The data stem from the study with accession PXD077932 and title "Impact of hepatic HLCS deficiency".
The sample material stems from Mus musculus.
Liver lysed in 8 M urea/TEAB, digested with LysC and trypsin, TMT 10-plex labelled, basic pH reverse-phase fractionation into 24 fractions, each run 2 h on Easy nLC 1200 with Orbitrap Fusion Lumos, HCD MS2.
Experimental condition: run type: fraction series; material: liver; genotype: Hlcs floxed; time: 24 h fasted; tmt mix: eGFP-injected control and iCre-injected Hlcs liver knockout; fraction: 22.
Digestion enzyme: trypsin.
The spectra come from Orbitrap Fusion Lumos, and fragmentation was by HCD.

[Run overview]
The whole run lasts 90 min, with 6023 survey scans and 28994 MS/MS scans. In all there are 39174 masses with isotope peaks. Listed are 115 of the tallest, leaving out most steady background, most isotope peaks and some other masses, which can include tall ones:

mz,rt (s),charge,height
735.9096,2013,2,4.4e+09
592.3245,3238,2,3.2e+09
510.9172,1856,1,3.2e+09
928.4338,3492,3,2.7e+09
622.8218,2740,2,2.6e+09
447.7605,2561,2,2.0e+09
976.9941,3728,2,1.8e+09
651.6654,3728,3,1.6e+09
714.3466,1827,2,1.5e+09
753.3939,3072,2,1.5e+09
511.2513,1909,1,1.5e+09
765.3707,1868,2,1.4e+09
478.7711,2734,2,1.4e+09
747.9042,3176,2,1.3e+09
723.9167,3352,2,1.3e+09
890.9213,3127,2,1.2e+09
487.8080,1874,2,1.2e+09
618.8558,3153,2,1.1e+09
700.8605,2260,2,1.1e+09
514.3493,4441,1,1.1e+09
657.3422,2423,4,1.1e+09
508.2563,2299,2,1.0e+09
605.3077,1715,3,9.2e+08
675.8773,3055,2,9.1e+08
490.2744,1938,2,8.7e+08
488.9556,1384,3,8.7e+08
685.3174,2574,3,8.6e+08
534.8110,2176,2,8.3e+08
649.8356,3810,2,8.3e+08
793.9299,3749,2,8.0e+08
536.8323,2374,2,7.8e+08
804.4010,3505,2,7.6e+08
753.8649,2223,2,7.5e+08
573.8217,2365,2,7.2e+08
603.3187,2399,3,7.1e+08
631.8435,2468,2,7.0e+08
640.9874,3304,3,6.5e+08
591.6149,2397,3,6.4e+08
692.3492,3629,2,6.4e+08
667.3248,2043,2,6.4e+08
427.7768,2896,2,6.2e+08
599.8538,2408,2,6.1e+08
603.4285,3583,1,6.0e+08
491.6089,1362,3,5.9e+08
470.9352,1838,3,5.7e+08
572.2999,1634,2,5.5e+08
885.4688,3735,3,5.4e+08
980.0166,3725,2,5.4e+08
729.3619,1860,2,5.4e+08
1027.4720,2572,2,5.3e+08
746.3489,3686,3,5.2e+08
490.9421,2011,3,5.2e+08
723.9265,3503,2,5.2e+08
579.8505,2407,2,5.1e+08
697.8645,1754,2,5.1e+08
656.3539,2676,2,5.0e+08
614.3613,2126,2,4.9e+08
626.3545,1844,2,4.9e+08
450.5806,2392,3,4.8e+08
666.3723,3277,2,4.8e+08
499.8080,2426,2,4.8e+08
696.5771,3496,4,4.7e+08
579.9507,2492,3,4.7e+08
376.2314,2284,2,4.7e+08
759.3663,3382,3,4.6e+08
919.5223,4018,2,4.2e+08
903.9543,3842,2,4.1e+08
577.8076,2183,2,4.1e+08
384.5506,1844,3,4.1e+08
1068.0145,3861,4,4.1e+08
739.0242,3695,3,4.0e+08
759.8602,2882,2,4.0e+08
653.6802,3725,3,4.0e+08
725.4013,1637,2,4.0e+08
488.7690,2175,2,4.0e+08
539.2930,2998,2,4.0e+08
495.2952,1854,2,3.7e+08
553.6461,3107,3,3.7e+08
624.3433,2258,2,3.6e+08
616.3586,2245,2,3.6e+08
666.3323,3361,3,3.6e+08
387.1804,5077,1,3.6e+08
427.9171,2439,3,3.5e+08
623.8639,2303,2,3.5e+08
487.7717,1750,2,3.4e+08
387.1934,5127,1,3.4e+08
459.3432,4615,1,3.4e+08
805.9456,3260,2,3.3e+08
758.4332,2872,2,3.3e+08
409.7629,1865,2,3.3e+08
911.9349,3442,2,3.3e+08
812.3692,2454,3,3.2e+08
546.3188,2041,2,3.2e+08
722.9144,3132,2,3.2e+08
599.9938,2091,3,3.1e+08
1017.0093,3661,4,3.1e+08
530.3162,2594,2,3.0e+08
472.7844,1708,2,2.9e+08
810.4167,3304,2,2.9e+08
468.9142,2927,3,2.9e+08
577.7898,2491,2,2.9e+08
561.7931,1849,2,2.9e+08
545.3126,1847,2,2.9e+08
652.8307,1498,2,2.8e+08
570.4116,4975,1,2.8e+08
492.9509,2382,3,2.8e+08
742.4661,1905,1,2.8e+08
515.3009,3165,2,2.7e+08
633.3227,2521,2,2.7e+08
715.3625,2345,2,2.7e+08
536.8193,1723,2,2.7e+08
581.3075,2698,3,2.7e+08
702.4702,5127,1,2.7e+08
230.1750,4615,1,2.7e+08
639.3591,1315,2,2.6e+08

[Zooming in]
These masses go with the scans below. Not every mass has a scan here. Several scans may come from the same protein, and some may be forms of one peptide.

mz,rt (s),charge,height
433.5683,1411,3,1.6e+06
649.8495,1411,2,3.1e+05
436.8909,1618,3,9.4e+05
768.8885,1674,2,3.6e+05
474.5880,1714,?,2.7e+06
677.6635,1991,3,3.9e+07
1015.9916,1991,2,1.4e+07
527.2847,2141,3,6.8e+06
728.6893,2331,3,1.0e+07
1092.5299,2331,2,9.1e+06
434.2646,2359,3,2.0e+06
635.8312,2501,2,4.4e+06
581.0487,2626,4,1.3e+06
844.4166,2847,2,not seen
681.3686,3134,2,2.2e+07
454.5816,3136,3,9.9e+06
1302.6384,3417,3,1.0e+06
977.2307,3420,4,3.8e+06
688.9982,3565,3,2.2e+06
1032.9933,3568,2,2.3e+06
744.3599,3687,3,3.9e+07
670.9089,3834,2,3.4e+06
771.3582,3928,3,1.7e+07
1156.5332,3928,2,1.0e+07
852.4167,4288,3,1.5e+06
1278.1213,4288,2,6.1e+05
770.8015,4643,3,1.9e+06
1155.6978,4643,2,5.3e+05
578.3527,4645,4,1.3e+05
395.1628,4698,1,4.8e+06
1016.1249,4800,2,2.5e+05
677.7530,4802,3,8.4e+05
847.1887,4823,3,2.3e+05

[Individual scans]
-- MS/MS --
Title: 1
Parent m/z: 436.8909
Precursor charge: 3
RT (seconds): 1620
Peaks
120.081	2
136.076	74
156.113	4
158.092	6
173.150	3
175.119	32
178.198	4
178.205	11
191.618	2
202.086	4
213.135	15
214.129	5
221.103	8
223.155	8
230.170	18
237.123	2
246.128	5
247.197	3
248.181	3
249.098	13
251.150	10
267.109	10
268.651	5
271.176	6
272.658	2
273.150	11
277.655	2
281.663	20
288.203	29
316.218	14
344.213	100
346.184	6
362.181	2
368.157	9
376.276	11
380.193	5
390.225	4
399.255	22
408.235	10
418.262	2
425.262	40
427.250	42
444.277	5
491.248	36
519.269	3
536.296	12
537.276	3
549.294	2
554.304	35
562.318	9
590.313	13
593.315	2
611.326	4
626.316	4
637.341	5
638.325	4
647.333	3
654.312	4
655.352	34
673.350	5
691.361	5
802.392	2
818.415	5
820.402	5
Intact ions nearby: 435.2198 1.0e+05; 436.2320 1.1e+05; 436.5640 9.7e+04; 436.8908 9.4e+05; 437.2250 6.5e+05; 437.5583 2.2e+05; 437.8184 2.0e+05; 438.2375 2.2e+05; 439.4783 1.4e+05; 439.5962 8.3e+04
Marked peaks: y1 at 175.119; y2 at 288.203; y3 at 425.262; y3^2 at 213.135; y4 at 554.304; y4^2 at 277.655; y5 at 655.352; y6 at 818.415; b1 at 344.213; b2 at 491.248; b3 at 654.312; y1-NH3 at 158.092; y2-NH3 at 271.176; y3-NH3 at 408.235; y4-H2O at 536.296; y4-NH3 at 537.276; y4-H2O^2 at 268.651; y5-H2O at 637.341; y5-NH3 at 638.325; b2-CH4SO at 427.250; b3-CH4SO at 590.313; b4-CH4SO at 691.361; b5-CH4SO at 820.402; a1 at 316.218; a3 at 626.316; HL-CO internal at 223.155; EH-H2O internal at 249.098; HL internal at 251.150; EH internal at 267.109; EHL-H2O internal at 362.181; TEH internal at 368.157; EHL internal at 380.193; Y immonium at 136.076; whole tag at 230.170
Best hit: (+229.16)-NM(+15.99)YTEHLR
Assignment confidence: almost certain, 99%
Source protein: Epididymis-specific alpha-mannosidase (Man2b2, O54782)

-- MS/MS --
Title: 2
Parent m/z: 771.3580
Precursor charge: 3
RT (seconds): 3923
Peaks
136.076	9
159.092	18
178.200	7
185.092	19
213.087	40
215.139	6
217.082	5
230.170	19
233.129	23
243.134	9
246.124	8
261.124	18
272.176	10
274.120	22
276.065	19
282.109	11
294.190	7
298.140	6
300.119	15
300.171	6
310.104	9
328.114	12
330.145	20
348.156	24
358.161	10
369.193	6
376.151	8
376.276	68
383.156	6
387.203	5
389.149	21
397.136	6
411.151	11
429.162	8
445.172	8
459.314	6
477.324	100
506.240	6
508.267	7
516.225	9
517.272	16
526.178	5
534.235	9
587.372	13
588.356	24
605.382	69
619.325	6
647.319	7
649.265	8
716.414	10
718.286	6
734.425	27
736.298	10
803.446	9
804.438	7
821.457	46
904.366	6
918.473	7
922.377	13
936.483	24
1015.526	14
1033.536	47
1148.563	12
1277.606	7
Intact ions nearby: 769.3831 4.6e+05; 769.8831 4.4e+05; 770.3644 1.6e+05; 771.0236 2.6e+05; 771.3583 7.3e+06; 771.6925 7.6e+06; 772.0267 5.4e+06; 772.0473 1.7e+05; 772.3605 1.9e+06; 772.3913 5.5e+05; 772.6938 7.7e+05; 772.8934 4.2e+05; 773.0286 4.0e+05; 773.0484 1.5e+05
Marked peaks: y1 at 376.276; y2 at 477.324; y3 at 605.382; y4 at 734.425; y5 at 821.457; y6 at 936.483; y7 at 1033.536; y7^2 at 517.272; y8 at 1148.563; y9 at 1277.606; b2 at 274.120; b3 at 389.149; b5 at 649.265; b6 at 736.298; b7 at 922.377; y2-H2O at 459.314; y3-H2O at 587.372; y3-NH3 at 588.356; y3-H2O^2 at 294.190; y4-H2O at 716.414; y5-H2O at 803.446; y5-NH3 at 804.438; y6-H2O at 918.473; y7-H2O at 1015.526; y7-H2O^2 at 508.267; b6-H2O at 718.286; b7-H2O at 904.366; a2 at 246.124; DP-CO internal at 185.092; DP internal at 213.087; LE-CO internal at 215.139; SE internal at 217.082; PY-CO internal at 233.129; LE internal at 243.134; PY internal at 261.124; WL-CO internal at 272.176; C(+57.02)D internal at 276.065; PDS-H2O internal at 282.109; PDS internal at 300.119; WL internal at 300.171; DPD internal at 328.114; PYS-H2O internal at 330.145; PYS internal at 348.156; LED internal at 358.161; SWL-H2O internal at 369.193; DPY internal at 376.151; SWL internal at 387.203; PDSE internal at 429.162; PYSW internal at 534.235; PYSWL internal at 647.319; Y immonium at 136.076; W immonium at 159.092; whole tag at 230.170
Best hit: IC(+57.02)DPYSWLEDPDSEQTK(+229.16)
Assignment confidence: almost certain, 99%
Source protein: Prolyl endopeptidase (Prep, Q9QUR6)

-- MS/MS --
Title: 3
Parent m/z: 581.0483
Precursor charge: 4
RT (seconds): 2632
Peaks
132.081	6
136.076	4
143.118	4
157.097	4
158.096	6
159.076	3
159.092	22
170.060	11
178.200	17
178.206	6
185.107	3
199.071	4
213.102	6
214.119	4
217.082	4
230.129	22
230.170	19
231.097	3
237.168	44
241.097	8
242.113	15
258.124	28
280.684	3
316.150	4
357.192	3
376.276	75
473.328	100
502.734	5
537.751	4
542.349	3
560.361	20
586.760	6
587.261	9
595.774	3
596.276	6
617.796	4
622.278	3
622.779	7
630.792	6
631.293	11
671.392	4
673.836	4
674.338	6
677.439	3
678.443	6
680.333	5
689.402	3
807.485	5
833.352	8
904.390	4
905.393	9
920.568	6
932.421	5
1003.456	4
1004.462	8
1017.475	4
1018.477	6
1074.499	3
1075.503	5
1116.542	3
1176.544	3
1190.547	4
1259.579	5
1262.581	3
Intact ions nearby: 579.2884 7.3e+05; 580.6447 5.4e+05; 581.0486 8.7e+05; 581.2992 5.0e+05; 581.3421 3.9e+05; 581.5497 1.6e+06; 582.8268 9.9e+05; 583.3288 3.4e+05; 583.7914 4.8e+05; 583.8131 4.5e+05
Marked peaks: y1 at 376.276; y2 at 473.328; y2^2 at 237.168; y3 at 560.361; y3^2 at 280.684; y4 at 689.402; b2 at 258.124; b3 at 357.192; b11^2 at 630.792; y3-H2O at 542.349; y4-H2O at 671.392; b10-NH3^2 at 586.760; b11-NH3^2 at 622.278; a2 at 230.129; TG internal at 159.076; SE-H2O internal at 199.071; SE internal at 217.082; TE internal at 231.097; VSE internal at 316.150; W immonium at 159.092; whole tag at 230.170; b10-NH3^2 iso1 at 587.261
Best hit: WAVSEVQHHDAITGTESPK(+229.16)
Assignment confidence: highly likely, 90%
Source protein: Epididymis-specific alpha-mannosidase (Man2b2, O54782)

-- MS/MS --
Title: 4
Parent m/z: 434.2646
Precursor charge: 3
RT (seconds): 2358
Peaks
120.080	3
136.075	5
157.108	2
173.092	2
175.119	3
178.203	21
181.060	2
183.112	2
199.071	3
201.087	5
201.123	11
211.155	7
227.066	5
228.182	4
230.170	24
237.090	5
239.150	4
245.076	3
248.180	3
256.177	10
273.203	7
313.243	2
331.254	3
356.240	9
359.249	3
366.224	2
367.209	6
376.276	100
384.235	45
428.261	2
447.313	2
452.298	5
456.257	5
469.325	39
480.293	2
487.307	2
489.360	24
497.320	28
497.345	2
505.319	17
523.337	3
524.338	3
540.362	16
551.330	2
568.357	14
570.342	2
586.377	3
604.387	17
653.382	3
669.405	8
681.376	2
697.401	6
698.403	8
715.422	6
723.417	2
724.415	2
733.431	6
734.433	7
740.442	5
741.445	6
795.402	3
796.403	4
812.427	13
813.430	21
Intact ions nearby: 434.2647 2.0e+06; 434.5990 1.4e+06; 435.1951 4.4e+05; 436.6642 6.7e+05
Marked peaks: y1 at 376.276; y2 at 489.360; y3 at 604.387; y4 at 733.431; b2 at 256.177; b3 at 384.235; b4 at 497.320; b5 at 568.357; b6 at 697.401; b7 at 812.427; y1-NH3 at 359.249; y3-H2O at 586.377; y4-H2O at 715.422; b2-NH3 at 239.150; b2-NH3^2 at 120.080; b3-H2O at 366.224; b3-NH3 at 367.209; b4-NH3 at 480.293; b5-NH3 at 551.330; b7-NH3 at 795.402; a2 at 228.182; a3 at 356.240; a4 at 469.325; a5 at 540.362; a6 at 669.405; p-H2O^3 at 428.261; AE-CO internal at 173.092; AE internal at 201.087; ED-H2O internal at 227.066; ED internal at 245.076; whole tag at 230.170
Best hit: RVQLAEDLK(+229.16)
Assignment confidence: almost certain, 99%
Source protein: Dynamin-like GTPase OPA1, mitochondrial (Opa1, P58281)

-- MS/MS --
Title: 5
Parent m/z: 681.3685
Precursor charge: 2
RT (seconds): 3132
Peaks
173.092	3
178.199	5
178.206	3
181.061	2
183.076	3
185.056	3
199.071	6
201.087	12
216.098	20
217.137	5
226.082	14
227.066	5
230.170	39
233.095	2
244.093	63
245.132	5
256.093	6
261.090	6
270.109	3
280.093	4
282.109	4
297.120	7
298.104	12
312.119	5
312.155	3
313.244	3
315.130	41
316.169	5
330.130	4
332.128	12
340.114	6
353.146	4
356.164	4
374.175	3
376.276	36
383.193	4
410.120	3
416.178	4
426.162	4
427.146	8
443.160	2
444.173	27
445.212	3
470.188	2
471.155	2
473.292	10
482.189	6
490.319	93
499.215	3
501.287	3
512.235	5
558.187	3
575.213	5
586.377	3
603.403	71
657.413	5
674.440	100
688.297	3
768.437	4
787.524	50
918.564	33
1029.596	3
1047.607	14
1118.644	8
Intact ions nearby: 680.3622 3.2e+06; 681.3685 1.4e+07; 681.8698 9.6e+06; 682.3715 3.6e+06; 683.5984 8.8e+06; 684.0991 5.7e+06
Marked peaks: y1 at 376.276; y2 at 490.319; y3 at 603.403; y4 at 674.440; y5 at 787.524; y6 at 918.564; y7 at 1047.607; y8 at 1118.644; b2 at 244.093; b3 at 315.130; b4 at 444.173; b5 at 575.213; b6 at 688.297; y2-NH3 at 473.292; y3-NH3 at 586.377; y4-NH3 at 657.413; y7-H2O at 1029.596; b2-H2O at 226.082; b2-NH3 at 227.066; b3-H2O at 297.120; b3-NH3 at 298.104; b4-H2O at 426.162; b4-NH3 at 427.146; b5-NH3 at 558.187; a2 at 216.098; a4 at 416.178; EA-CO internal at 173.092; EA-H2O internal at 183.076; EA internal at 201.087; ML-CO internal at 217.137; EM-CO internal at 233.095; ML internal at 245.132; EM internal at 261.090; EAE-H2O internal at 312.119; MLA internal at 316.169; EAE internal at 330.130; AEM internal at 332.128; EML-H2O internal at 356.164; EML internal at 374.175; AEML internal at 445.212; whole tag at 230.170
Best hit: NEAEMLAINK(+229.16)
Assignment confidence: almost certain, 99%
Source protein: Pyrethroid hydrolase Ces2e (Ces2e, Q8BK48)

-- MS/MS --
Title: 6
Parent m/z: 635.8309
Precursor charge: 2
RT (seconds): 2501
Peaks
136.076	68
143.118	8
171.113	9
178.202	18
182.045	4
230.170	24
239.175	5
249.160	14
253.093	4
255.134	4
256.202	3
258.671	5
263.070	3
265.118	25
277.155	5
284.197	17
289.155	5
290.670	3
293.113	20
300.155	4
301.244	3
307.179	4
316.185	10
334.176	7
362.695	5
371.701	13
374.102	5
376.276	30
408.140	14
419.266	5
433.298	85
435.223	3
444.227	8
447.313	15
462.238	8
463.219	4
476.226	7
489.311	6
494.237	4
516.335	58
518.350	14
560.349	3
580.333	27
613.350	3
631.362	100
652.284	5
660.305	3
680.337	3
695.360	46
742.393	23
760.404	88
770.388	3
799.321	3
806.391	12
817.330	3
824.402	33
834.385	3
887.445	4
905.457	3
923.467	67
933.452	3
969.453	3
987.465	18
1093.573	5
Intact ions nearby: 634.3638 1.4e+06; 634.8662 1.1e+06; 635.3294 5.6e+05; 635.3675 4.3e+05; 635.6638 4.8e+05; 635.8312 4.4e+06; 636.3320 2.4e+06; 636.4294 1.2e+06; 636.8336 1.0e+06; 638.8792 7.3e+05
Marked peaks: y1 at 376.276; y2 at 433.298; y3 at 580.333; y4 at 695.360; y5 at 824.402; y6 at 987.465; y6^2 at 494.237; b2 at 171.113; b3 at 284.197; y3-CH4SO at 516.335; y4-CH4SO at 631.362; y5-CH4SO at 760.404; y5-H2O at 806.391; y6-CH4SO at 923.467; y6-H2O at 969.453; y6-CH4SO^2 at 462.238; y8-CH4SO at 1093.573; a2 at 143.118; a3 at 256.202; GIY internal at 334.176; YED internal at 408.140; GIYE internal at 463.219; Y immonium at 136.076; whole tag at 230.170
Best hit: LGIYEDM(+15.99)GK(+229.16)
Assignment confidence: almost certain, 99%
Source protein: Alpha-N-acetylgalactosaminidase (Naga, Q9QWR8)

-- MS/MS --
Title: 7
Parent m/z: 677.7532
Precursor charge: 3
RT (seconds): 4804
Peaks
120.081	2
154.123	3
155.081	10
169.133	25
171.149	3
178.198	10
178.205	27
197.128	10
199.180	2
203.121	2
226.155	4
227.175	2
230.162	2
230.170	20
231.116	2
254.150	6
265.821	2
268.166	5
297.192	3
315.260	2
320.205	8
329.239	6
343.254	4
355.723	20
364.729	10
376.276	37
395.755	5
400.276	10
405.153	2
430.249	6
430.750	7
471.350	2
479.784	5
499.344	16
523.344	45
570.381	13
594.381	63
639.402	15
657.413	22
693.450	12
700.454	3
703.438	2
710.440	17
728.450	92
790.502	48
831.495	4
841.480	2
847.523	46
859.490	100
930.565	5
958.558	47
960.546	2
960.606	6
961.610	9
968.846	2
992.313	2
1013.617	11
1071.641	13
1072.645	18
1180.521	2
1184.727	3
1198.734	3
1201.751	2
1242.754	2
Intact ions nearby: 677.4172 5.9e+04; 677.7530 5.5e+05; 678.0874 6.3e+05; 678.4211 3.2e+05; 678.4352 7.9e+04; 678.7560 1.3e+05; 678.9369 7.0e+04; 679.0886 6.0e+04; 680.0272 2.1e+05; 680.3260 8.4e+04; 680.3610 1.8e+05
Marked peaks: y1 at 376.276; y2 at 523.344; y3 at 594.381; y4 at 693.450; y5 at 790.502; y5^2 at 395.755; y6 at 847.523; y7 at 960.606; b1 at 329.239; b2 at 400.276; b3 at 499.344; b4 at 570.381; b5 at 657.413; b6 at 728.450; b7 at 859.490; b8 at 958.558; b9 at 1071.641; b10 at 1184.727; b5-H2O at 639.402; b6-H2O at 710.440; b7-H2O at 841.480; a3 at 471.350; a6 at 700.454; a7 at 831.495; a8 at 930.565; GP internal at 155.081; PV-CO internal at 169.133; PV internal at 197.128; LL-CO internal at 199.180; MV-CO internal at 203.121; LL internal at 227.175; MV internal at 231.116; GPV internal at 254.150; LGP internal at 268.166; F immonium at 120.081; whole tag at 230.170
Best hit: (+229.16)-VAVASAMVLLGPVAFK(+229.16)
Assignment confidence: almost certain, 99%
Source protein: Molybdenum cofactor biosynthesis protein 1 (Mocs1, Q5RKZ7)

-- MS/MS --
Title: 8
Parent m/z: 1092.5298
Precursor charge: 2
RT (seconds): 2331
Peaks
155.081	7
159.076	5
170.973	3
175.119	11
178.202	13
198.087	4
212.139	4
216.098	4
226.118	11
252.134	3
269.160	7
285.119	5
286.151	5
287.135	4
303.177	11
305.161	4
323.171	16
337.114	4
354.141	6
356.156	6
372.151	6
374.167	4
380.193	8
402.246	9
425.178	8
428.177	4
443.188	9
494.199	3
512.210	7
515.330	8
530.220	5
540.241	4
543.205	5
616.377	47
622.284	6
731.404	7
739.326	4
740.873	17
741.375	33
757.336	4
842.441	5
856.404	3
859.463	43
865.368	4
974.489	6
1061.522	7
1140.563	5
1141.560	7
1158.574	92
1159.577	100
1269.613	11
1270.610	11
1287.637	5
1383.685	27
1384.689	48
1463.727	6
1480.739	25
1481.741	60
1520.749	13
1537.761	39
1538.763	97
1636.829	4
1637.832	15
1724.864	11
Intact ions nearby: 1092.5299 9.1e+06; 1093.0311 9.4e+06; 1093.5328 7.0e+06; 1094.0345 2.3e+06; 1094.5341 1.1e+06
Marked peaks: y1 at 175.119; y2 at 303.177; y3 at 402.246; y4 at 515.330; y5 at 616.377; y6 at 731.404; y7 at 859.463; y8 at 974.489; y9 at 1061.522; y10 at 1158.574; y12 at 1383.685; y13 at 1480.739; y13^2 at 740.873; y14 at 1537.761; y15 at 1636.829; y2-NH3 at 286.151; y7-NH3 at 842.441; y10-H2O at 1140.563; y11-NH3 at 1269.613; b5-H2O at 372.151; b6-H2O at 443.188; b7-H2O at 530.220; GP internal at 155.081; GT internal at 159.076; GTG-H2O internal at 198.087; GTG internal at 216.098; PQ internal at 226.118; GPP internal at 252.134; GTGA internal at 287.135; PPQ internal at 323.171; GPPQ internal at 380.193; QPSD internal at 428.177; PSDQD internal at 543.205; PPQPSD internal at 622.284; y10 iso1 at 1159.577; y11-NH3 iso1 at 1270.610
Best hit: SSGTGASVGPPQPSDQDTLVQR
Assignment confidence: almost certain, 99%
Source protein: PDZ and LIM domain protein 5 (Pdlim5, Q8CI51)

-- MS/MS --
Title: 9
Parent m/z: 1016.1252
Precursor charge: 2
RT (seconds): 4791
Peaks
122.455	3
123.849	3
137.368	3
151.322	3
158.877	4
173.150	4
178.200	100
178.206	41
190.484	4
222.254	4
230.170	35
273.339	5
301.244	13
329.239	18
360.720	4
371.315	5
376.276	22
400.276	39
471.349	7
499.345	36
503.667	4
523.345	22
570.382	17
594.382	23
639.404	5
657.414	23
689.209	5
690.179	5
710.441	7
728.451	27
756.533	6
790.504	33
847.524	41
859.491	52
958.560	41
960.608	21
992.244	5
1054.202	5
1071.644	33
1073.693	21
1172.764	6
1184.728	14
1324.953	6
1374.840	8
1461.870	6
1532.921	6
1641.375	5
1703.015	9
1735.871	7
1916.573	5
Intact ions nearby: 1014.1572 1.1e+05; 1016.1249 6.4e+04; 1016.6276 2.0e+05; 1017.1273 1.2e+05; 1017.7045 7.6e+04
Same neutral mass as scan 7, at another charge and at about the same time. Recurring here: that scan's b9, b10, y1, y2, y3, y5, y6 and y7.
Marked peaks: y1 at 376.276; y2 at 523.345; y3 at 594.382; y5 at 790.504; y6 at 847.524; y7 at 960.608; y8 at 1073.693; y9 at 1172.764; y11 at 1374.840; y12 at 1461.870; y13 at 1532.921; y15 at 1703.015; b1 at 329.239; b2 at 400.276; b3 at 499.345; b4 at 570.382; b5 at 657.414; b6 at 728.451; b7 at 859.491; b8 at 958.560; b9 at 1071.644; b10 at 1184.728; b5-H2O at 639.404; b6-H2O at 710.441; a1 at 301.244; a3 at 471.349; whole tag at 230.170
Best hit: (+229.16)-VAVASAMVLLGPVAFK(+229.16)
Assignment confidence: almost certain, 99%
Source protein: Molybdenum cofactor biosynthesis protein 1 (Mocs1, Q5RKZ7)

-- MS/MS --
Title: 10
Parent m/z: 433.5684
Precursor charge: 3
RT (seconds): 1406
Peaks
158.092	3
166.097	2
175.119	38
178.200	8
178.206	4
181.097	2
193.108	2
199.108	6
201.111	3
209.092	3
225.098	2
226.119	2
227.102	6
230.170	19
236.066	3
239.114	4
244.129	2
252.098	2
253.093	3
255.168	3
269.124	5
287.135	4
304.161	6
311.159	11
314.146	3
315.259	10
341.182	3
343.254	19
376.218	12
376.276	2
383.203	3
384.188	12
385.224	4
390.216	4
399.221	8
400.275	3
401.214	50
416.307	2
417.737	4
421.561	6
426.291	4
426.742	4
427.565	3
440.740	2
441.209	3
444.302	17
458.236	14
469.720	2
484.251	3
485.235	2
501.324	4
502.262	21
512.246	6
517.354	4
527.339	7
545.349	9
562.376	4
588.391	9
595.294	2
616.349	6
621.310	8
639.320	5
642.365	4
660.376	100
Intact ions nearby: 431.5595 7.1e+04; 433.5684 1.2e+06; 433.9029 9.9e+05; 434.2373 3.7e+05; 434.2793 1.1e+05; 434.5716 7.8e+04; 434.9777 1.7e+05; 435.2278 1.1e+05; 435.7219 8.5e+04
Marked peaks: y1 at 175.119; y2 at 304.161; y3 at 401.214; y3^2 at 201.111; y4 at 502.262; y5 at 639.320; b1 at 343.254; b2 at 444.302; b3 at 545.349; b4 at 660.376; b5^2 at 399.221; y1-NH3 at 158.092; y2-NH3 at 287.135; y3-H2O at 383.203; y3-NH3 at 384.188; y4-H2O at 484.251; y4-NH3 at 485.235; y5-H2O at 621.310; y5-H2O^2 at 311.159; y8-H2O^2 at 469.720; b2-H2O at 426.291; b3-H2O at 527.339; b4-H2O at 642.365; b5-H2O^2 at 390.216; b6-H2O^2 at 440.740; a1 at 315.259; a2 at 416.307; a3 at 517.354; p-H2O^3 at 427.565; TP-H2O internal at 181.097; TP internal at 199.108; PE-H2O internal at 209.092; DH-CO internal at 225.098; PE internal at 227.102; HT internal at 239.114; DH internal at 253.093; whole tag at 230.170
Best hit: (+229.16)-LTTDHTPER
Assignment confidence: almost certain, 99%
Source protein: Protein phosphatase Mn(2+)-dependent 1K (Ppm1k, Q8BXN7)

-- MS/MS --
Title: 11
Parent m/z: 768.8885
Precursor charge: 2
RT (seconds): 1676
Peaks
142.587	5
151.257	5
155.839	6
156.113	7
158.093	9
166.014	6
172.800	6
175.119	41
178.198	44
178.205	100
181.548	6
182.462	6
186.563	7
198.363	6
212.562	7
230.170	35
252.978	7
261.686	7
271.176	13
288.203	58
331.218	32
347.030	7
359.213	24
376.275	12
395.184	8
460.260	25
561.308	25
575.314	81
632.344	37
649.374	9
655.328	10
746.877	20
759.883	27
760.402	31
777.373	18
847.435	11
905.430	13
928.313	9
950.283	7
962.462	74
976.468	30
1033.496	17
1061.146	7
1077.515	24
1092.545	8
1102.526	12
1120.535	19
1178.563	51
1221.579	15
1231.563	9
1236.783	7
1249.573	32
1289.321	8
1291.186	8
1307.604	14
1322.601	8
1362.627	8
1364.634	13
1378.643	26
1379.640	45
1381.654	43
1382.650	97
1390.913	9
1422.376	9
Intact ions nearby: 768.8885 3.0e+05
Marked peaks: y1 at 175.119; y2 at 288.203; y5 at 575.314; y7 at 777.373; y8 at 905.430; y9 at 976.468; y10 at 1077.515; y11 at 1178.563; b1 at 359.213; b2 at 460.260; b3 at 561.308; b4 at 632.344; b5 at 760.402; b6 at 847.435; b7 at 962.462; b8 at 1033.496; b9 at 1120.535; b10 at 1249.573; y1-NH3 at 158.093; y2-NH3 at 271.176; b9-H2O at 1102.526; b10-H2O at 1231.563; a1 at 331.218; a10 at 1221.579; p-H2O^2 at 759.883; whole tag at 230.170
Best hit: (+229.16)-ETTAQSDASEIR
Assignment confidence: almost certain, 99%
Source protein: Circadian locomoter output cycles protein kaput (Clock, O08785)

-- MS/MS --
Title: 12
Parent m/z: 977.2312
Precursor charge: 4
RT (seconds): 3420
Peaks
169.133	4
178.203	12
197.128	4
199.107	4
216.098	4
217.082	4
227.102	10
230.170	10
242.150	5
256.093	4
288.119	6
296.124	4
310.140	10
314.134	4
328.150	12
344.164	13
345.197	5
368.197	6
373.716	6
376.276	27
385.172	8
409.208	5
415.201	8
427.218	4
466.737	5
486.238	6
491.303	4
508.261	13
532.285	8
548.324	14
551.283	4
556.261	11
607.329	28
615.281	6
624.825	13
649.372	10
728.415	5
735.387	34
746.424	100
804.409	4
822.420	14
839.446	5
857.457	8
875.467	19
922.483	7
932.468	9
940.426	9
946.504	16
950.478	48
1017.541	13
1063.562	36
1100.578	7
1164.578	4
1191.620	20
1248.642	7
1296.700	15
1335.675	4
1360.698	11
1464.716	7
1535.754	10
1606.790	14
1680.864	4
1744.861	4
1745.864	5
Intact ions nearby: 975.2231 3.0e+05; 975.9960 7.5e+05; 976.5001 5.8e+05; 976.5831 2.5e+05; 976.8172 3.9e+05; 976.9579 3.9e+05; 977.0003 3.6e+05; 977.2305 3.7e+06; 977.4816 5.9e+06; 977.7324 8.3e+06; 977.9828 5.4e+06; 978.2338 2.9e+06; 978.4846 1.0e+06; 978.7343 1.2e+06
Marked peaks: y1 at 376.276; y2 at 491.303; y3 at 548.324; y4 at 649.372; y5 at 746.424; y5^2 at 373.716; y6 at 875.467; y7 at 946.504; y8 at 1017.541; y9 at 1164.578; y11 at 1360.698; y15 at 1744.861; b1 at 345.197; b2 at 508.261; b3 at 607.329; b4 at 735.387; b5 at 822.420; b6 at 950.478; b7 at 1063.562; b8 at 1191.620; b9 at 1248.642; b10 at 1335.675; b11 at 1464.716; b12 at 1535.754; b13 at 1606.790; y5-H2O at 728.415; y6-H2O at 857.457; y9-CH4SO at 1100.578; y11-CH4SO at 1296.700; y15-CH4SO at 1680.864; b5-H2O at 804.409; b6-H2O at 932.468; a6 at 922.483; PV-CO internal at 169.133; PV internal at 197.128; PT internal at 199.107; QS internal at 216.098; SE internal at 217.082; PE internal at 227.102; QL internal at 242.150; SEA internal at 288.119; EPS-H2O internal at 296.124; PET-H2O internal at 310.140; EPS internal at 314.134; PET internal at 328.150; PVM(+15.99) internal at 344.164; PSEA internal at 385.172; APVM(+15.99) internal at 415.201; PETV internal at 427.218; PVM(+15.99)AA internal at 486.238; PETVE internal at 556.261; PVM(+15.99)AAE internal at 615.281; whole tag at 230.170; y15 iso1 at 1745.864
Best hit: (+229.16)-DYVQSQLQGSEAAPETVEPSEAPVM(+15.99)AAEPTGDK(+229.16)
Assignment confidence: almost certain, 99%
Source protein: Thioredoxin domain-containing protein 5 (Txndc5, Q91W90)

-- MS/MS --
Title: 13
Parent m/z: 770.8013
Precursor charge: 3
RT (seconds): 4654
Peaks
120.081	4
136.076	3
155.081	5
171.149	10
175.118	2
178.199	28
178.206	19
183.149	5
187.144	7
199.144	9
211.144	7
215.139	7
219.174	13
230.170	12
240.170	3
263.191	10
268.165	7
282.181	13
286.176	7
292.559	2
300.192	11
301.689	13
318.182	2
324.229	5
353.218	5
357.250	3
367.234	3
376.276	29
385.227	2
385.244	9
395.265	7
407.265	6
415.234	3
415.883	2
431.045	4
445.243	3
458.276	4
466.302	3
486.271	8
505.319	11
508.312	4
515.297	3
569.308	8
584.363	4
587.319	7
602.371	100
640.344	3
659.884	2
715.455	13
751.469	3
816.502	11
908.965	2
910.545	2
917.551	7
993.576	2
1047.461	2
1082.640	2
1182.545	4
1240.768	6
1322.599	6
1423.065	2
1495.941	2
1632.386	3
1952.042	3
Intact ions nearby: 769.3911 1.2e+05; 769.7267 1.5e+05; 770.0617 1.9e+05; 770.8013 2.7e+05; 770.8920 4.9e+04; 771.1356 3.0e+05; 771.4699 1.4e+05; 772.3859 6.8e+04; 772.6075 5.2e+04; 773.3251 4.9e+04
Marked peaks: y1 at 376.276; y2 at 505.319; y3 at 602.371; y3^2 at 301.689; y4 at 715.455; y5 at 816.502; y6 at 917.551; y9 at 1240.768; b2 at 199.144; b3 at 300.192; b8 at 751.469; y3-H2O at 584.363; b3-H2O at 282.181; b4-H2O at 395.265; b5-H2O at 466.302; a2 at 171.149; PG internal at 155.081; PL-CO internal at 183.149; TI-CO internal at 187.144; PL internal at 211.144; TI internal at 215.139; PGL internal at 268.165; TIA internal at 286.176; GLF internal at 318.182; PLL internal at 324.229; VTIA internal at 385.244; PGLF internal at 415.234; PGLFA internal at 486.271; PGLFAT internal at 587.319; F immonium at 120.081; whole tag at 230.170
Best hit: VVTIAPGLFATPLLTTLPEK(+229.16)
Assignment confidence: almost certain, 99%
Source protein: 3-hydroxyacyl-CoA dehydrogenase type-2 (Hsd17b10, O08756)

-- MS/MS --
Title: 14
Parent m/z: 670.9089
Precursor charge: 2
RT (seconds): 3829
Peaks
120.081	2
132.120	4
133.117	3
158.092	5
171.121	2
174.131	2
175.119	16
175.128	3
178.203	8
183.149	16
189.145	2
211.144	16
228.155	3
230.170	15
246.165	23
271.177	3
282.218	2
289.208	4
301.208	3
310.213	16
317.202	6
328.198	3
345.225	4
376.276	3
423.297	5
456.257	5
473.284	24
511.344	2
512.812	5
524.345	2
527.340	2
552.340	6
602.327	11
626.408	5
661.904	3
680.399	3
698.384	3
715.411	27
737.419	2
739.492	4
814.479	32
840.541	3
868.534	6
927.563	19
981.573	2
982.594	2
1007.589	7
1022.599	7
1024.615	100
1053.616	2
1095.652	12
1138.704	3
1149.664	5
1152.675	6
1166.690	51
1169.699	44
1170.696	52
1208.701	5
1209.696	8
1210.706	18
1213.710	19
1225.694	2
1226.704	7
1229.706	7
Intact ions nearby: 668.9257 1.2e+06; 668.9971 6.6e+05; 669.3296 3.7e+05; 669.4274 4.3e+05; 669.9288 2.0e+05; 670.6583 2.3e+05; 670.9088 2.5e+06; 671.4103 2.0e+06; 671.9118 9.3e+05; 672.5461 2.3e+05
Marked peaks: no assignments
Best hit: no peptide assigned

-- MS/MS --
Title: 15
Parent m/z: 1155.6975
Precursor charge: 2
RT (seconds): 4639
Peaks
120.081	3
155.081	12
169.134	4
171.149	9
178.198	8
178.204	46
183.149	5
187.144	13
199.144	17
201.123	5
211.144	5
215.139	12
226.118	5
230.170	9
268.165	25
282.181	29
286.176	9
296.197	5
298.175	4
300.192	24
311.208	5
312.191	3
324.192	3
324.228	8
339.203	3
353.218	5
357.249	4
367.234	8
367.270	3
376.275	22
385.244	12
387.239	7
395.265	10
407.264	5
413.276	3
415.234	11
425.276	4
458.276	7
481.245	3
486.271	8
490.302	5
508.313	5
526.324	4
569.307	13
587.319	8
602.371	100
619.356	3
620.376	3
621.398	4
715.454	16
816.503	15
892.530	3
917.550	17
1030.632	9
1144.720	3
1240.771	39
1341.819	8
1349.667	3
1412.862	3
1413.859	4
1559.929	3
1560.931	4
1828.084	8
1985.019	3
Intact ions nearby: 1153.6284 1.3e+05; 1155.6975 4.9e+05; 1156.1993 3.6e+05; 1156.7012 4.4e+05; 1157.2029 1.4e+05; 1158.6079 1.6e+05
The same neutral mass as scan 13, in a different charge state and at about the same time. Shared peaks include scan 13's b2, b3, y1, y3, y4, y5, y6 and y9.
Marked peaks: y1 at 376.275; y3 at 602.371; y4 at 715.454; y5 at 816.503; y6 at 917.550; y7 at 1030.632; y9 at 1240.771; y10 at 1341.819; y11 at 1412.862; y12 at 1559.929; b2 at 199.144; b3 at 300.192; b4 at 413.276; b3-H2O at 282.181; b4-H2O at 395.265; b7-H2O at 620.376; a2 at 171.149; PG internal at 155.081; PL-CO internal at 183.149; TI-CO internal at 187.144; VT internal at 201.123; PL internal at 211.144; TI internal at 215.139; APG internal at 226.118; PGL internal at 268.165; TIA internal at 286.176; TPL internal at 312.191; PLL internal at 324.228; IAPG internal at 339.203; VTIA internal at 385.244; PGLF internal at 415.234; TPLL internal at 425.276; PGLFA internal at 486.271; PLLTT internal at 526.324; PGLFAT internal at 587.319; F immonium at 120.081; whole tag at 230.170; y11 iso1 at 1413.859; y12 iso1 at 1560.931
Best hit: VVTIAPGLFATPLLTTLPEK(+229.16)
Assignment confidence: almost certain, 99%
Source protein: 3-hydroxyacyl-CoA dehydrogenase type-2 (Hsd17b10, O08756)

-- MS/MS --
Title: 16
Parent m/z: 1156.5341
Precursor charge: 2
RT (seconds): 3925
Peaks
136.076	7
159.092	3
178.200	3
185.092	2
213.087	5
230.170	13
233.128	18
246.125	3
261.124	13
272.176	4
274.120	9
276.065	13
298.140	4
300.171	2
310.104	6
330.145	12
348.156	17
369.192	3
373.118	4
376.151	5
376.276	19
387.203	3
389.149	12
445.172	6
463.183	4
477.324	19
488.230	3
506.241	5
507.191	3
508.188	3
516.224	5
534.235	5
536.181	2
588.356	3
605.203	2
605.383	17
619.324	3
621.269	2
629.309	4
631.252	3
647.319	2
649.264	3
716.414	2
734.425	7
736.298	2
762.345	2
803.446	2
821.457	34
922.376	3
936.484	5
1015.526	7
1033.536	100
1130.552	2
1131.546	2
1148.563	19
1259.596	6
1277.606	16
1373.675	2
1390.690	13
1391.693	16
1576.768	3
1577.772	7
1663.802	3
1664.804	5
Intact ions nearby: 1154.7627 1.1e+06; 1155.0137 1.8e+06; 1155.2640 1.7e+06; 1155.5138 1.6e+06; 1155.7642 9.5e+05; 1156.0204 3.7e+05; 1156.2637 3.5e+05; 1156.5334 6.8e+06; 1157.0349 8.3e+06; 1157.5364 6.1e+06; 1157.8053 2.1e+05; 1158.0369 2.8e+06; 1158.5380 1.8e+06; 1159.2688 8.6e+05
The same neutral mass as scan 2, at another charge and at about the same time. Recurring here: scan 2's y2, y3, y4, y5, y6, y7, y8 and y9.
Marked peaks: y1 at 376.276; y2 at 477.324; y3 at 605.383; y4 at 734.425; y5 at 821.457; y6 at 936.484; y7 at 1033.536; y8 at 1148.563; y9 at 1277.606; y10 at 1390.690; y11 at 1576.768; y12 at 1663.802; b2 at 274.120; b3 at 389.149; b5 at 649.264; b6 at 736.298; b7 at 922.376; y3-NH3 at 588.356; y4-H2O at 716.414; y5-H2O at 803.446; y7-H2O at 1015.526; y8-H2O at 1130.552; y8-NH3 at 1131.546; y9-H2O at 1259.596; y10-NH3 at 1373.675; b5-H2O at 631.252; a2 at 246.125; a5 at 621.269; DP-CO internal at 185.092; DP internal at 213.087; PY-CO internal at 233.128; PY internal at 261.124; WL-CO internal at 272.176; C(+57.02)D internal at 276.065; WL internal at 300.171; PYS-H2O internal at 330.145; PYS internal at 348.156; SWL-H2O internal at 369.192; C(+57.02)DP internal at 373.118; DPY internal at 376.151; SWL internal at 387.203; DPYS internal at 463.183; PYSW internal at 534.235; C(+57.02)DPY internal at 536.181; PYSWL internal at 647.319; Y immonium at 136.076; W immonium at 159.092; whole tag at 230.170; y10 iso1 at 1391.693
Best hit: IC(+57.02)DPYSWLEDPDSEQTK(+229.16)
Assignment confidence: almost certain, 99%
Source protein: Prolyl endopeptidase (Prep, Q9QUR6)

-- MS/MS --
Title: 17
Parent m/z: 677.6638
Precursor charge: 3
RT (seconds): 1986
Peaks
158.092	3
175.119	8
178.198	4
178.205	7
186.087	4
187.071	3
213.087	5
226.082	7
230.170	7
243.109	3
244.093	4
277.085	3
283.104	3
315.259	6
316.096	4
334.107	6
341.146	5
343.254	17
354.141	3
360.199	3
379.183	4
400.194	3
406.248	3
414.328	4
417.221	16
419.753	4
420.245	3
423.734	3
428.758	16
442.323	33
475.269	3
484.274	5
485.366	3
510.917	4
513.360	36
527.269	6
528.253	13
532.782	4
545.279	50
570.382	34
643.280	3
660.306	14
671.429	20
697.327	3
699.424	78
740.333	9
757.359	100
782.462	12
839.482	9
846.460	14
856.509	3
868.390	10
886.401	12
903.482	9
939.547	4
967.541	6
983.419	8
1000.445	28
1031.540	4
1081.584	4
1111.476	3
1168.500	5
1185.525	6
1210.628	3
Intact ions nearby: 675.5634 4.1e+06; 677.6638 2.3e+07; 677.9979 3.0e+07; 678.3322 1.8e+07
Marked peaks: y1 at 175.119; y3 at 360.199; y4 at 417.221; y5 at 545.279; y6 at 660.306; y7 at 757.359; y7^2 at 379.183; y8 at 886.401; y9 at 1000.445; y11 at 1185.525; b1 at 343.254; b2 at 442.323; b3 at 513.360; b4 at 570.382; b5 at 699.424; b6 at 846.460; b7 at 903.482; b8 at 1031.540; y1-NH3 at 158.092; y4-NH3 at 400.194; y5-NH3 at 528.253; y6-NH3 at 643.280; y7-NH3 at 740.333; y8-H2O at 868.390; y9-NH3 at 983.419; y10-NH3 at 1111.476; y11-NH3 at 1168.500; b6-CH4SO at 782.462; b7-CH4SO at 839.482; b8-CH4SO at 967.541; b9-CH4SO at 1081.584; b10-CH4SO at 1210.628; a1 at 315.259; a2 at 414.328; a3 at 485.366; a5 at 671.429; GQ internal at 186.087; GE internal at 187.071; PD internal at 213.087; NE-H2O internal at 226.082; QN internal at 243.109; NE internal at 244.093; EM(+15.99) internal at 277.085; GEM(+15.99)-H2O internal at 316.096; GEM(+15.99) internal at 334.107; NEP internal at 341.146; whole tag at 230.170
Best hit: (+229.16)-LVAGEM(+15.99)GQNEPDQGGQR
Assignment confidence: almost certain, 99%
Source protein: 3-hydroxyacyl-CoA dehydrogenase type-2 (Hsd17b10, O08756)

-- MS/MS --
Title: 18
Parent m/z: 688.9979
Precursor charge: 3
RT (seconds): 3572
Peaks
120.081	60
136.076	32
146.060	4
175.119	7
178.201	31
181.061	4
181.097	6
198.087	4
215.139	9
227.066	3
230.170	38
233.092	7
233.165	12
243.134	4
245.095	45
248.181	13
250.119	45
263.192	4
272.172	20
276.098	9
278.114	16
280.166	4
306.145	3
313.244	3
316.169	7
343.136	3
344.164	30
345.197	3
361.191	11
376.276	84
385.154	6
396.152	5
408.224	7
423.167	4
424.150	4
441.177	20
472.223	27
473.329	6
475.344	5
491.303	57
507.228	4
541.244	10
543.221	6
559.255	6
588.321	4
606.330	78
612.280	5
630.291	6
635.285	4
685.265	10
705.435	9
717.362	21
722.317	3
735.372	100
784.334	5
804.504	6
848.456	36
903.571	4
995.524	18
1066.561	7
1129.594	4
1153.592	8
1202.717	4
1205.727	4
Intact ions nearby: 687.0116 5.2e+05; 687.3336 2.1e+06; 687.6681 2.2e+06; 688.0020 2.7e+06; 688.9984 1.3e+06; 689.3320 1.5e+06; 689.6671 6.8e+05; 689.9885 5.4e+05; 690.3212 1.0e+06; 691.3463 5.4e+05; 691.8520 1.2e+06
Marked peaks: y1 at 376.276; y2 at 491.303; y3 at 606.330; y4 at 735.372; y5 at 848.456; y6 at 995.524; y7 at 1066.561; y8 at 1153.592; b2 at 278.114; b3 at 441.177; b5 at 685.265; b6 at 784.334; y3-H2O at 588.321; y4-H2O at 717.362; b3-H2O at 423.167; b3-NH3 at 424.150; a2 at 250.119; IE-CO internal at 215.139; IE internal at 243.134; PM(+15.99) internal at 245.095; SAF internal at 306.145; PM(+15.99)V internal at 344.164; PM(+15.99)VQ internal at 472.223; YPM(+15.99)V internal at 507.228; PM(+15.99)VQS internal at 559.255; PM(+15.99)VQSA internal at 630.291; F immonium at 120.081; Y immonium at 136.076; whole tag at 230.170
Best hit: NYYPM(+15.99)VQSAFIEDDK(+229.16)
Assignment confidence: highly likely, 95%
Source protein: Epididymis-specific alpha-mannosidase (Man2b2, O54782)

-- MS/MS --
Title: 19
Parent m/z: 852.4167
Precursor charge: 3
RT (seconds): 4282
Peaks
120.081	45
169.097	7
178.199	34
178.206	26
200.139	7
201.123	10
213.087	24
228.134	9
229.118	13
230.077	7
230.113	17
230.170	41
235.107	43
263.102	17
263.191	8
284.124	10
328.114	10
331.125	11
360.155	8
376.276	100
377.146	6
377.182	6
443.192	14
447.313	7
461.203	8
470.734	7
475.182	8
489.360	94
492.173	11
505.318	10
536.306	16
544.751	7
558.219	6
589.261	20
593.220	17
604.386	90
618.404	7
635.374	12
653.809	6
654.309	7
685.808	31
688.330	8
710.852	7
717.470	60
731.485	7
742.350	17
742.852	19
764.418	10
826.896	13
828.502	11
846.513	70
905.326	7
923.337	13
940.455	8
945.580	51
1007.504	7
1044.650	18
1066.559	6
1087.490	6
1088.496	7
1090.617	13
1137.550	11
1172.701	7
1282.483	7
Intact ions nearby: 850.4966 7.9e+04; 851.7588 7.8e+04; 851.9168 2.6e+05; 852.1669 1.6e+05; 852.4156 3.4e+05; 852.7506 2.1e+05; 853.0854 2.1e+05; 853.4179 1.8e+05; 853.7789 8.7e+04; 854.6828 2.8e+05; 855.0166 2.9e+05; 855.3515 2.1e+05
Marked peaks: y1 at 376.276; y2 at 489.360; y3 at 604.386; y4 at 717.470; y5 at 846.513; y6 at 945.580; y7 at 1044.650; y8 at 1172.701; b2 at 263.102; b3 at 377.146; b4 at 492.173; b5 at 593.220; b8 at 923.337; b11 at 1282.483; y5-H2O at 828.502; b8-H2O at 905.326; a2 at 235.107; QV-CO internal at 200.139; VE-CO internal at 201.123; DP internal at 213.087; QV internal at 228.134; VE internal at 229.118; ND internal at 230.077; TQ internal at 230.113; DPD internal at 328.114; NDT internal at 331.125; PDF internal at 360.155; FTQ internal at 377.182; PDFT internal at 461.203; DPDF internal at 475.182; PDFTQ internal at 589.261; PDFTQV internal at 688.330; F immonium at 120.081; whole tag at 230.170
Best hit: DFNDTSQDPDFTQVVELDLK(+229.16)
Assignment confidence: almost certain, 99%
Source protein: Cytoplasmic aconitate hydratase (Aco1, P28271)

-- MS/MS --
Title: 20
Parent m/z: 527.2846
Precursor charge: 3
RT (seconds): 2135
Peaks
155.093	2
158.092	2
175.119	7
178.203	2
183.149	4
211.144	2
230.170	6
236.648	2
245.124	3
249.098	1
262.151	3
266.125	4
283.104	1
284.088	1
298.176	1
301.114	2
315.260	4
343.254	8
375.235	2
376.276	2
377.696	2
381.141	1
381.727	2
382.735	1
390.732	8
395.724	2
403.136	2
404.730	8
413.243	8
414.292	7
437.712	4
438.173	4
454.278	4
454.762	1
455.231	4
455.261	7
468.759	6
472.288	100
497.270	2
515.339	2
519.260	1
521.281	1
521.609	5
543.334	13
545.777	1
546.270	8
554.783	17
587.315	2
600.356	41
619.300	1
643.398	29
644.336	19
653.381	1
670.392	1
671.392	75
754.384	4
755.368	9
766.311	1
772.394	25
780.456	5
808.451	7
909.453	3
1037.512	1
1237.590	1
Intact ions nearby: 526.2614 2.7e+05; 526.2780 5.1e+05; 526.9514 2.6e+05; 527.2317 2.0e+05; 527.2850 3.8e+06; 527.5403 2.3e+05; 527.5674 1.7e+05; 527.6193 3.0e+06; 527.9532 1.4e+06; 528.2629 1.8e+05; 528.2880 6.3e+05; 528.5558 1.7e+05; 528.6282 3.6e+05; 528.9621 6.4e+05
Marked peaks: y1 at 175.119; y2 at 262.151; y3 at 375.235; y4 at 472.288; y4^2 at 236.648; y5 at 587.315; y6 at 644.336; y7 at 772.394; y8 at 909.453; y8^2 at 455.231; y10 at 1037.512; y10^2 at 519.260; y12 at 1237.590; y12^2 at 619.300; b1 at 343.254; b2 at 414.292; b3 at 543.334; b4 at 600.356; b5 at 671.392; b6 at 808.451; b6^2 at 404.730; b7^2 at 468.759; b8^2 at 497.270; b9^2 at 554.783; y1-NH3 at 158.092; y2-NH3 at 245.124; y4-H2O at 454.278; y4-NH3 at 455.261; y7-H2O at 754.384; y7-NH3 at 755.368; y7-H2O^2 at 377.696; b5-H2O at 653.381; b6-H2O^2 at 395.724; b9-H2O^2 at 545.777; b9-NH3^2 at 546.270; a1 at 315.260; a3 at 515.339; a5 at 643.398; a6 at 780.456; p-H2O^3 at 521.281; p-NH3^3 at 521.609; PL-CO internal at 183.149; PL internal at 211.144; HQ internal at 266.125; PLS internal at 298.176; QGD internal at 301.114; HQGD internal at 438.173; whole tag at 230.170
Best hit: (+229.16)-IAEGAHQGDPLSR
Assignment confidence: almost certain, 99%
Source protein: N-acetyl-D-glucosamine kinase (Nagk, Q9QZ08)

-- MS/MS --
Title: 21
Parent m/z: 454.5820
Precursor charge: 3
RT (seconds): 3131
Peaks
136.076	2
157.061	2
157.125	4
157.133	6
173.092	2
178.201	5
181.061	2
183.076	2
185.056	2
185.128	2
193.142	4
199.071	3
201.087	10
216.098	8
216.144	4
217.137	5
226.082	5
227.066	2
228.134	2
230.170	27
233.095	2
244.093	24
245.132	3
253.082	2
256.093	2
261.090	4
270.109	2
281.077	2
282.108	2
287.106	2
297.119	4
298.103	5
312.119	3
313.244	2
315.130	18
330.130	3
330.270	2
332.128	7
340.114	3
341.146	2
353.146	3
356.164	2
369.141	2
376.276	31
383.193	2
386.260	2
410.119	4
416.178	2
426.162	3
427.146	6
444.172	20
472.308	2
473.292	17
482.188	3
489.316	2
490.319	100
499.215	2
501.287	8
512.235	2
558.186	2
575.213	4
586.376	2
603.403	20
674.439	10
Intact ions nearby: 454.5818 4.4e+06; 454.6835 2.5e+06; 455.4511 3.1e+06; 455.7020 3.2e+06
Same neutral mass as scan 5, in a different charge state and at about the same time. Shared peaks include that scan's b2, b3, b4, b5, y1, y2, y3 and y4.
Marked peaks: y1 at 376.276; y2 at 490.319; y3 at 603.403; y4 at 674.439; b2 at 244.093; b3 at 315.130; b4 at 444.172; b5 at 575.213; y2-H2O at 472.308; y2-NH3 at 473.292; y3-NH3 at 586.376; b2-H2O at 226.082; b2-NH3 at 227.066; b3-H2O at 297.119; b3-NH3 at 298.103; b4-H2O at 426.162; b4-NH3 at 427.146; b5-NH3 at 558.186; a2 at 216.098; a4 at 416.178; LA-CO internal at 157.133; EA-CO internal at 173.092; EA-H2O internal at 183.076; LA internal at 185.128; EA internal at 201.087; ML-CO internal at 217.137; IN internal at 228.134; EM-CO internal at 233.095; ML internal at 245.132; EM internal at 261.090; EAE-H2O internal at 312.119; EAE internal at 330.130; AEM internal at 332.128; whole tag at 230.170
Best hit: NEAEMLAINK(+229.16)
Assignment confidence: almost certain, 99%
Source protein: Pyrethroid hydrolase Ces2e (Ces2e, Q8BK48)

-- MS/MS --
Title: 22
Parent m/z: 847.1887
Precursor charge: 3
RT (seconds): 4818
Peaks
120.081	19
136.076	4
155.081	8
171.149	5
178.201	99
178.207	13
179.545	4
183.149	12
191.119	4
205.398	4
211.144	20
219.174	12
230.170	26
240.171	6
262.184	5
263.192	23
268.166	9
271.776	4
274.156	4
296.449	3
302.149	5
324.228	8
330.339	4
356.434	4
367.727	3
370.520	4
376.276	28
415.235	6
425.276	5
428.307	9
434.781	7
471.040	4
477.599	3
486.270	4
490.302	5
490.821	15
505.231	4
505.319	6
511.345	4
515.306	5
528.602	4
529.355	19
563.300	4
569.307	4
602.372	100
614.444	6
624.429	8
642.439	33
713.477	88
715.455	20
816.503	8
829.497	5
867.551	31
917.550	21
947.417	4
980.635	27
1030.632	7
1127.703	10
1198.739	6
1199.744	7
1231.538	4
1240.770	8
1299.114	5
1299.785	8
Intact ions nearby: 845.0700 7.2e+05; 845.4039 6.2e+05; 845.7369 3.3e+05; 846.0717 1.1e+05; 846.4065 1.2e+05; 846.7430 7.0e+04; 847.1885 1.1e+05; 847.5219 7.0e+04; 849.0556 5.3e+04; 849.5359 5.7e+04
Against scan 13, the neutral mass is about 229.16 Da heavier. Recurring here: that scan's y1, y2, y3, y4, y5, y6 and y9. Shifted by that mass: that scan's b2 to 428.307, b3 to 529.355, b8 to 980.635.
Marked peaks: y1 at 376.276; y2 at 505.319; y3 at 602.372; y4 at 715.455; y5 at 816.503; y6 at 917.550; y7 at 1030.632; y9 at 1240.770; b2 at 428.307; b3 at 529.355; b4 at 642.439; b5 at 713.477; b7 at 867.551; b8 at 980.635; b9 at 1127.703; b10 at 1198.739; b11 at 1299.785; b3-H2O at 511.345; b4-H2O at 624.429; a4 at 614.444; PG internal at 155.081; PL-CO internal at 183.149; PL internal at 211.144; PGL internal at 268.166; PLL internal at 324.228; PGLF internal at 415.235; TPLL internal at 425.276; PGLFA internal at 486.270; F immonium at 120.081; whole tag at 230.170; b10 iso1 at 1199.744
Best hit: (+229.16)-VVTIAPGLFATPLLTTLPEK(+229.16)
Assignment confidence: almost certain, 99%
Source protein: 3-hydroxyacyl-CoA dehydrogenase type-2 (Hsd17b10, O08756)

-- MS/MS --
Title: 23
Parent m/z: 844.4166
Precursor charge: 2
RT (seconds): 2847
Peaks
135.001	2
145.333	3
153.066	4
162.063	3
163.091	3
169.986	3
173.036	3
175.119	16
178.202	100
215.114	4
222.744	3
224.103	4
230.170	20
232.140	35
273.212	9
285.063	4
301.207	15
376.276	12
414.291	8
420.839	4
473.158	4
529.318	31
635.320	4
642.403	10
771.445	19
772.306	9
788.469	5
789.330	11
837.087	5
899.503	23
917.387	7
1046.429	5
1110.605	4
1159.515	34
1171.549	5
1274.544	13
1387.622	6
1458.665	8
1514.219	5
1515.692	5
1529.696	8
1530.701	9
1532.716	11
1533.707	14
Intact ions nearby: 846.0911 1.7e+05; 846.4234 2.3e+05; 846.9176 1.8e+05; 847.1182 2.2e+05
Marked peaks: y1 at 175.119; y2 at 232.140; y7 at 789.330; y8 at 917.387; y9 at 1046.429; y10 at 1159.515; y11 at 1274.544; y12 at 1387.622; b1 at 301.207; b2 at 414.291; b3 at 529.318; b4 at 642.403; b5 at 771.445; b6 at 899.503; b8 at 1110.605; y2-NH3 at 215.114; y7-NH3 at 772.306; a1 at 273.212; whole tag at 230.170
Best hit: (+229.16)-AIDLEQPNC(+57.02)ADGR
Assignment confidence: almost certain, 99%
Source protein: Integrin alpha-7 (Itga7, Q61738)

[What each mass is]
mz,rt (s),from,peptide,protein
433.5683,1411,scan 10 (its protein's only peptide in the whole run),(+229.16)-LTTDHTPER,Ppm1k (rests on one peptide)
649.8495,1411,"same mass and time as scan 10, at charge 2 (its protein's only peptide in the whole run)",(+229.16)-LTTDHTPER,Ppm1k (rests on one peptide)
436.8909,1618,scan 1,(+229.16)-NM(+15.99)YTEHLR,Man2b2
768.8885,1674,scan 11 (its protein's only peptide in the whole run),(+229.16)-ETTAQSDASEIR,Clock (rests on one peptide)
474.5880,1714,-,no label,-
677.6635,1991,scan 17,(+229.16)-LVAGEM(+15.99)GQNEPDQGGQR,Hsd17b10
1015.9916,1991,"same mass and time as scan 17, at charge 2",(+229.16)-LVAGEM(+15.99)GQNEPDQGGQR,Hsd17b10
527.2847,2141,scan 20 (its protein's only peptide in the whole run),(+229.16)-IAEGAHQGDPLSR,Nagk (rests on one peptide)
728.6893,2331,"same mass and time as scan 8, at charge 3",SSGTGASVGPPQPSDQDTLVQR,Pdlim5
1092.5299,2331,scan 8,SSGTGASVGPPQPSDQDTLVQR,Pdlim5
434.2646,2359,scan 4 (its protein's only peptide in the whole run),RVQLAEDLK(+229.16),Opa1 (rests on one peptide)
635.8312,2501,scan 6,LGIYEDM(+15.99)GK(+229.16),Naga
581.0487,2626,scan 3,WAVSEVQHHDAITGTESPK(+229.16),Man2b2
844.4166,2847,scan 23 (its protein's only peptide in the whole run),(+229.16)-AIDLEQPNC(+57.02)ADGR,Itga7 (rests on one peptide)
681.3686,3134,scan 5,NEAEMLAINK(+229.16),Ces2e
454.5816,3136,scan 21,NEAEMLAINK(+229.16),Ces2e
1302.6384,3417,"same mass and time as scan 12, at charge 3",(+229.16)-DYVQSQLQGSEAAPETVEPSEAPVM(+15.99)AAEPTGDK(+229.16),Txndc5
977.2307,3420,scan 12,(+229.16)-DYVQSQLQGSEAAPETVEPSEAPVM(+15.99)AAEPTGDK(+229.16),Txndc5
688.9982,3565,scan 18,NYYPM(+15.99)VQSAFIEDDK(+229.16),Man2b2
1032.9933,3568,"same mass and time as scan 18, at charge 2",NYYPM(+15.99)VQSAFIEDDK(+229.16),Man2b2
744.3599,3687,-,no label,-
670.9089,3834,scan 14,no label,-
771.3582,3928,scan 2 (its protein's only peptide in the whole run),IC(+57.02)DPYSWLEDPDSEQTK(+229.16),Prep (rests on one peptide)
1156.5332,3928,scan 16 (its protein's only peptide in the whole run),IC(+57.02)DPYSWLEDPDSEQTK(+229.16),Prep (rests on one peptide)
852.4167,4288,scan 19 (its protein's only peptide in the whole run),DFNDTSQDPDFTQVVELDLK(+229.16),Aco1 (rests on one peptide)
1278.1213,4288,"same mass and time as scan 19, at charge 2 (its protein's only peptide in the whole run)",DFNDTSQDPDFTQVVELDLK(+229.16),Aco1 (rests on one peptide)
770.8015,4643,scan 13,VVTIAPGLFATPLLTTLPEK(+229.16),Hsd17b10
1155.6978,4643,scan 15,VVTIAPGLFATPLLTTLPEK(+229.16),Hsd17b10
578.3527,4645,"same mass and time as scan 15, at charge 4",VVTIAPGLFATPLLTTLPEK(+229.16),Hsd17b10
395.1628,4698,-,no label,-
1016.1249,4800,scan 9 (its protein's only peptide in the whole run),(+229.16)-VAVASAMVLLGPVAFK(+229.16),Mocs1 (rests on one peptide)
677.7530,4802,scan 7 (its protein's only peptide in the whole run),(+229.16)-VAVASAMVLLGPVAFK(+229.16),Mocs1 (rests on one peptide)
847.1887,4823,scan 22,(+229.16)-VVTIAPGLFATPLLTTLPEK(+229.16),Hsd17b10

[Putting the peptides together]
- Scans 1, 3 and 18: 3 peptides of Epididymis-specific alpha-mannosidase (Man2b2, O54782). These scans cover residues 412-430, 433-440 and 764-778 of its 1018 residues.
- Scans 13, 15, 17 and 22: 2 peptides of 3-hydroxyacyl-CoA dehydrogenase type-2 (Hsd17b10, O08756). These scans cover residues 131-147 and 193-212 of its 261 residues.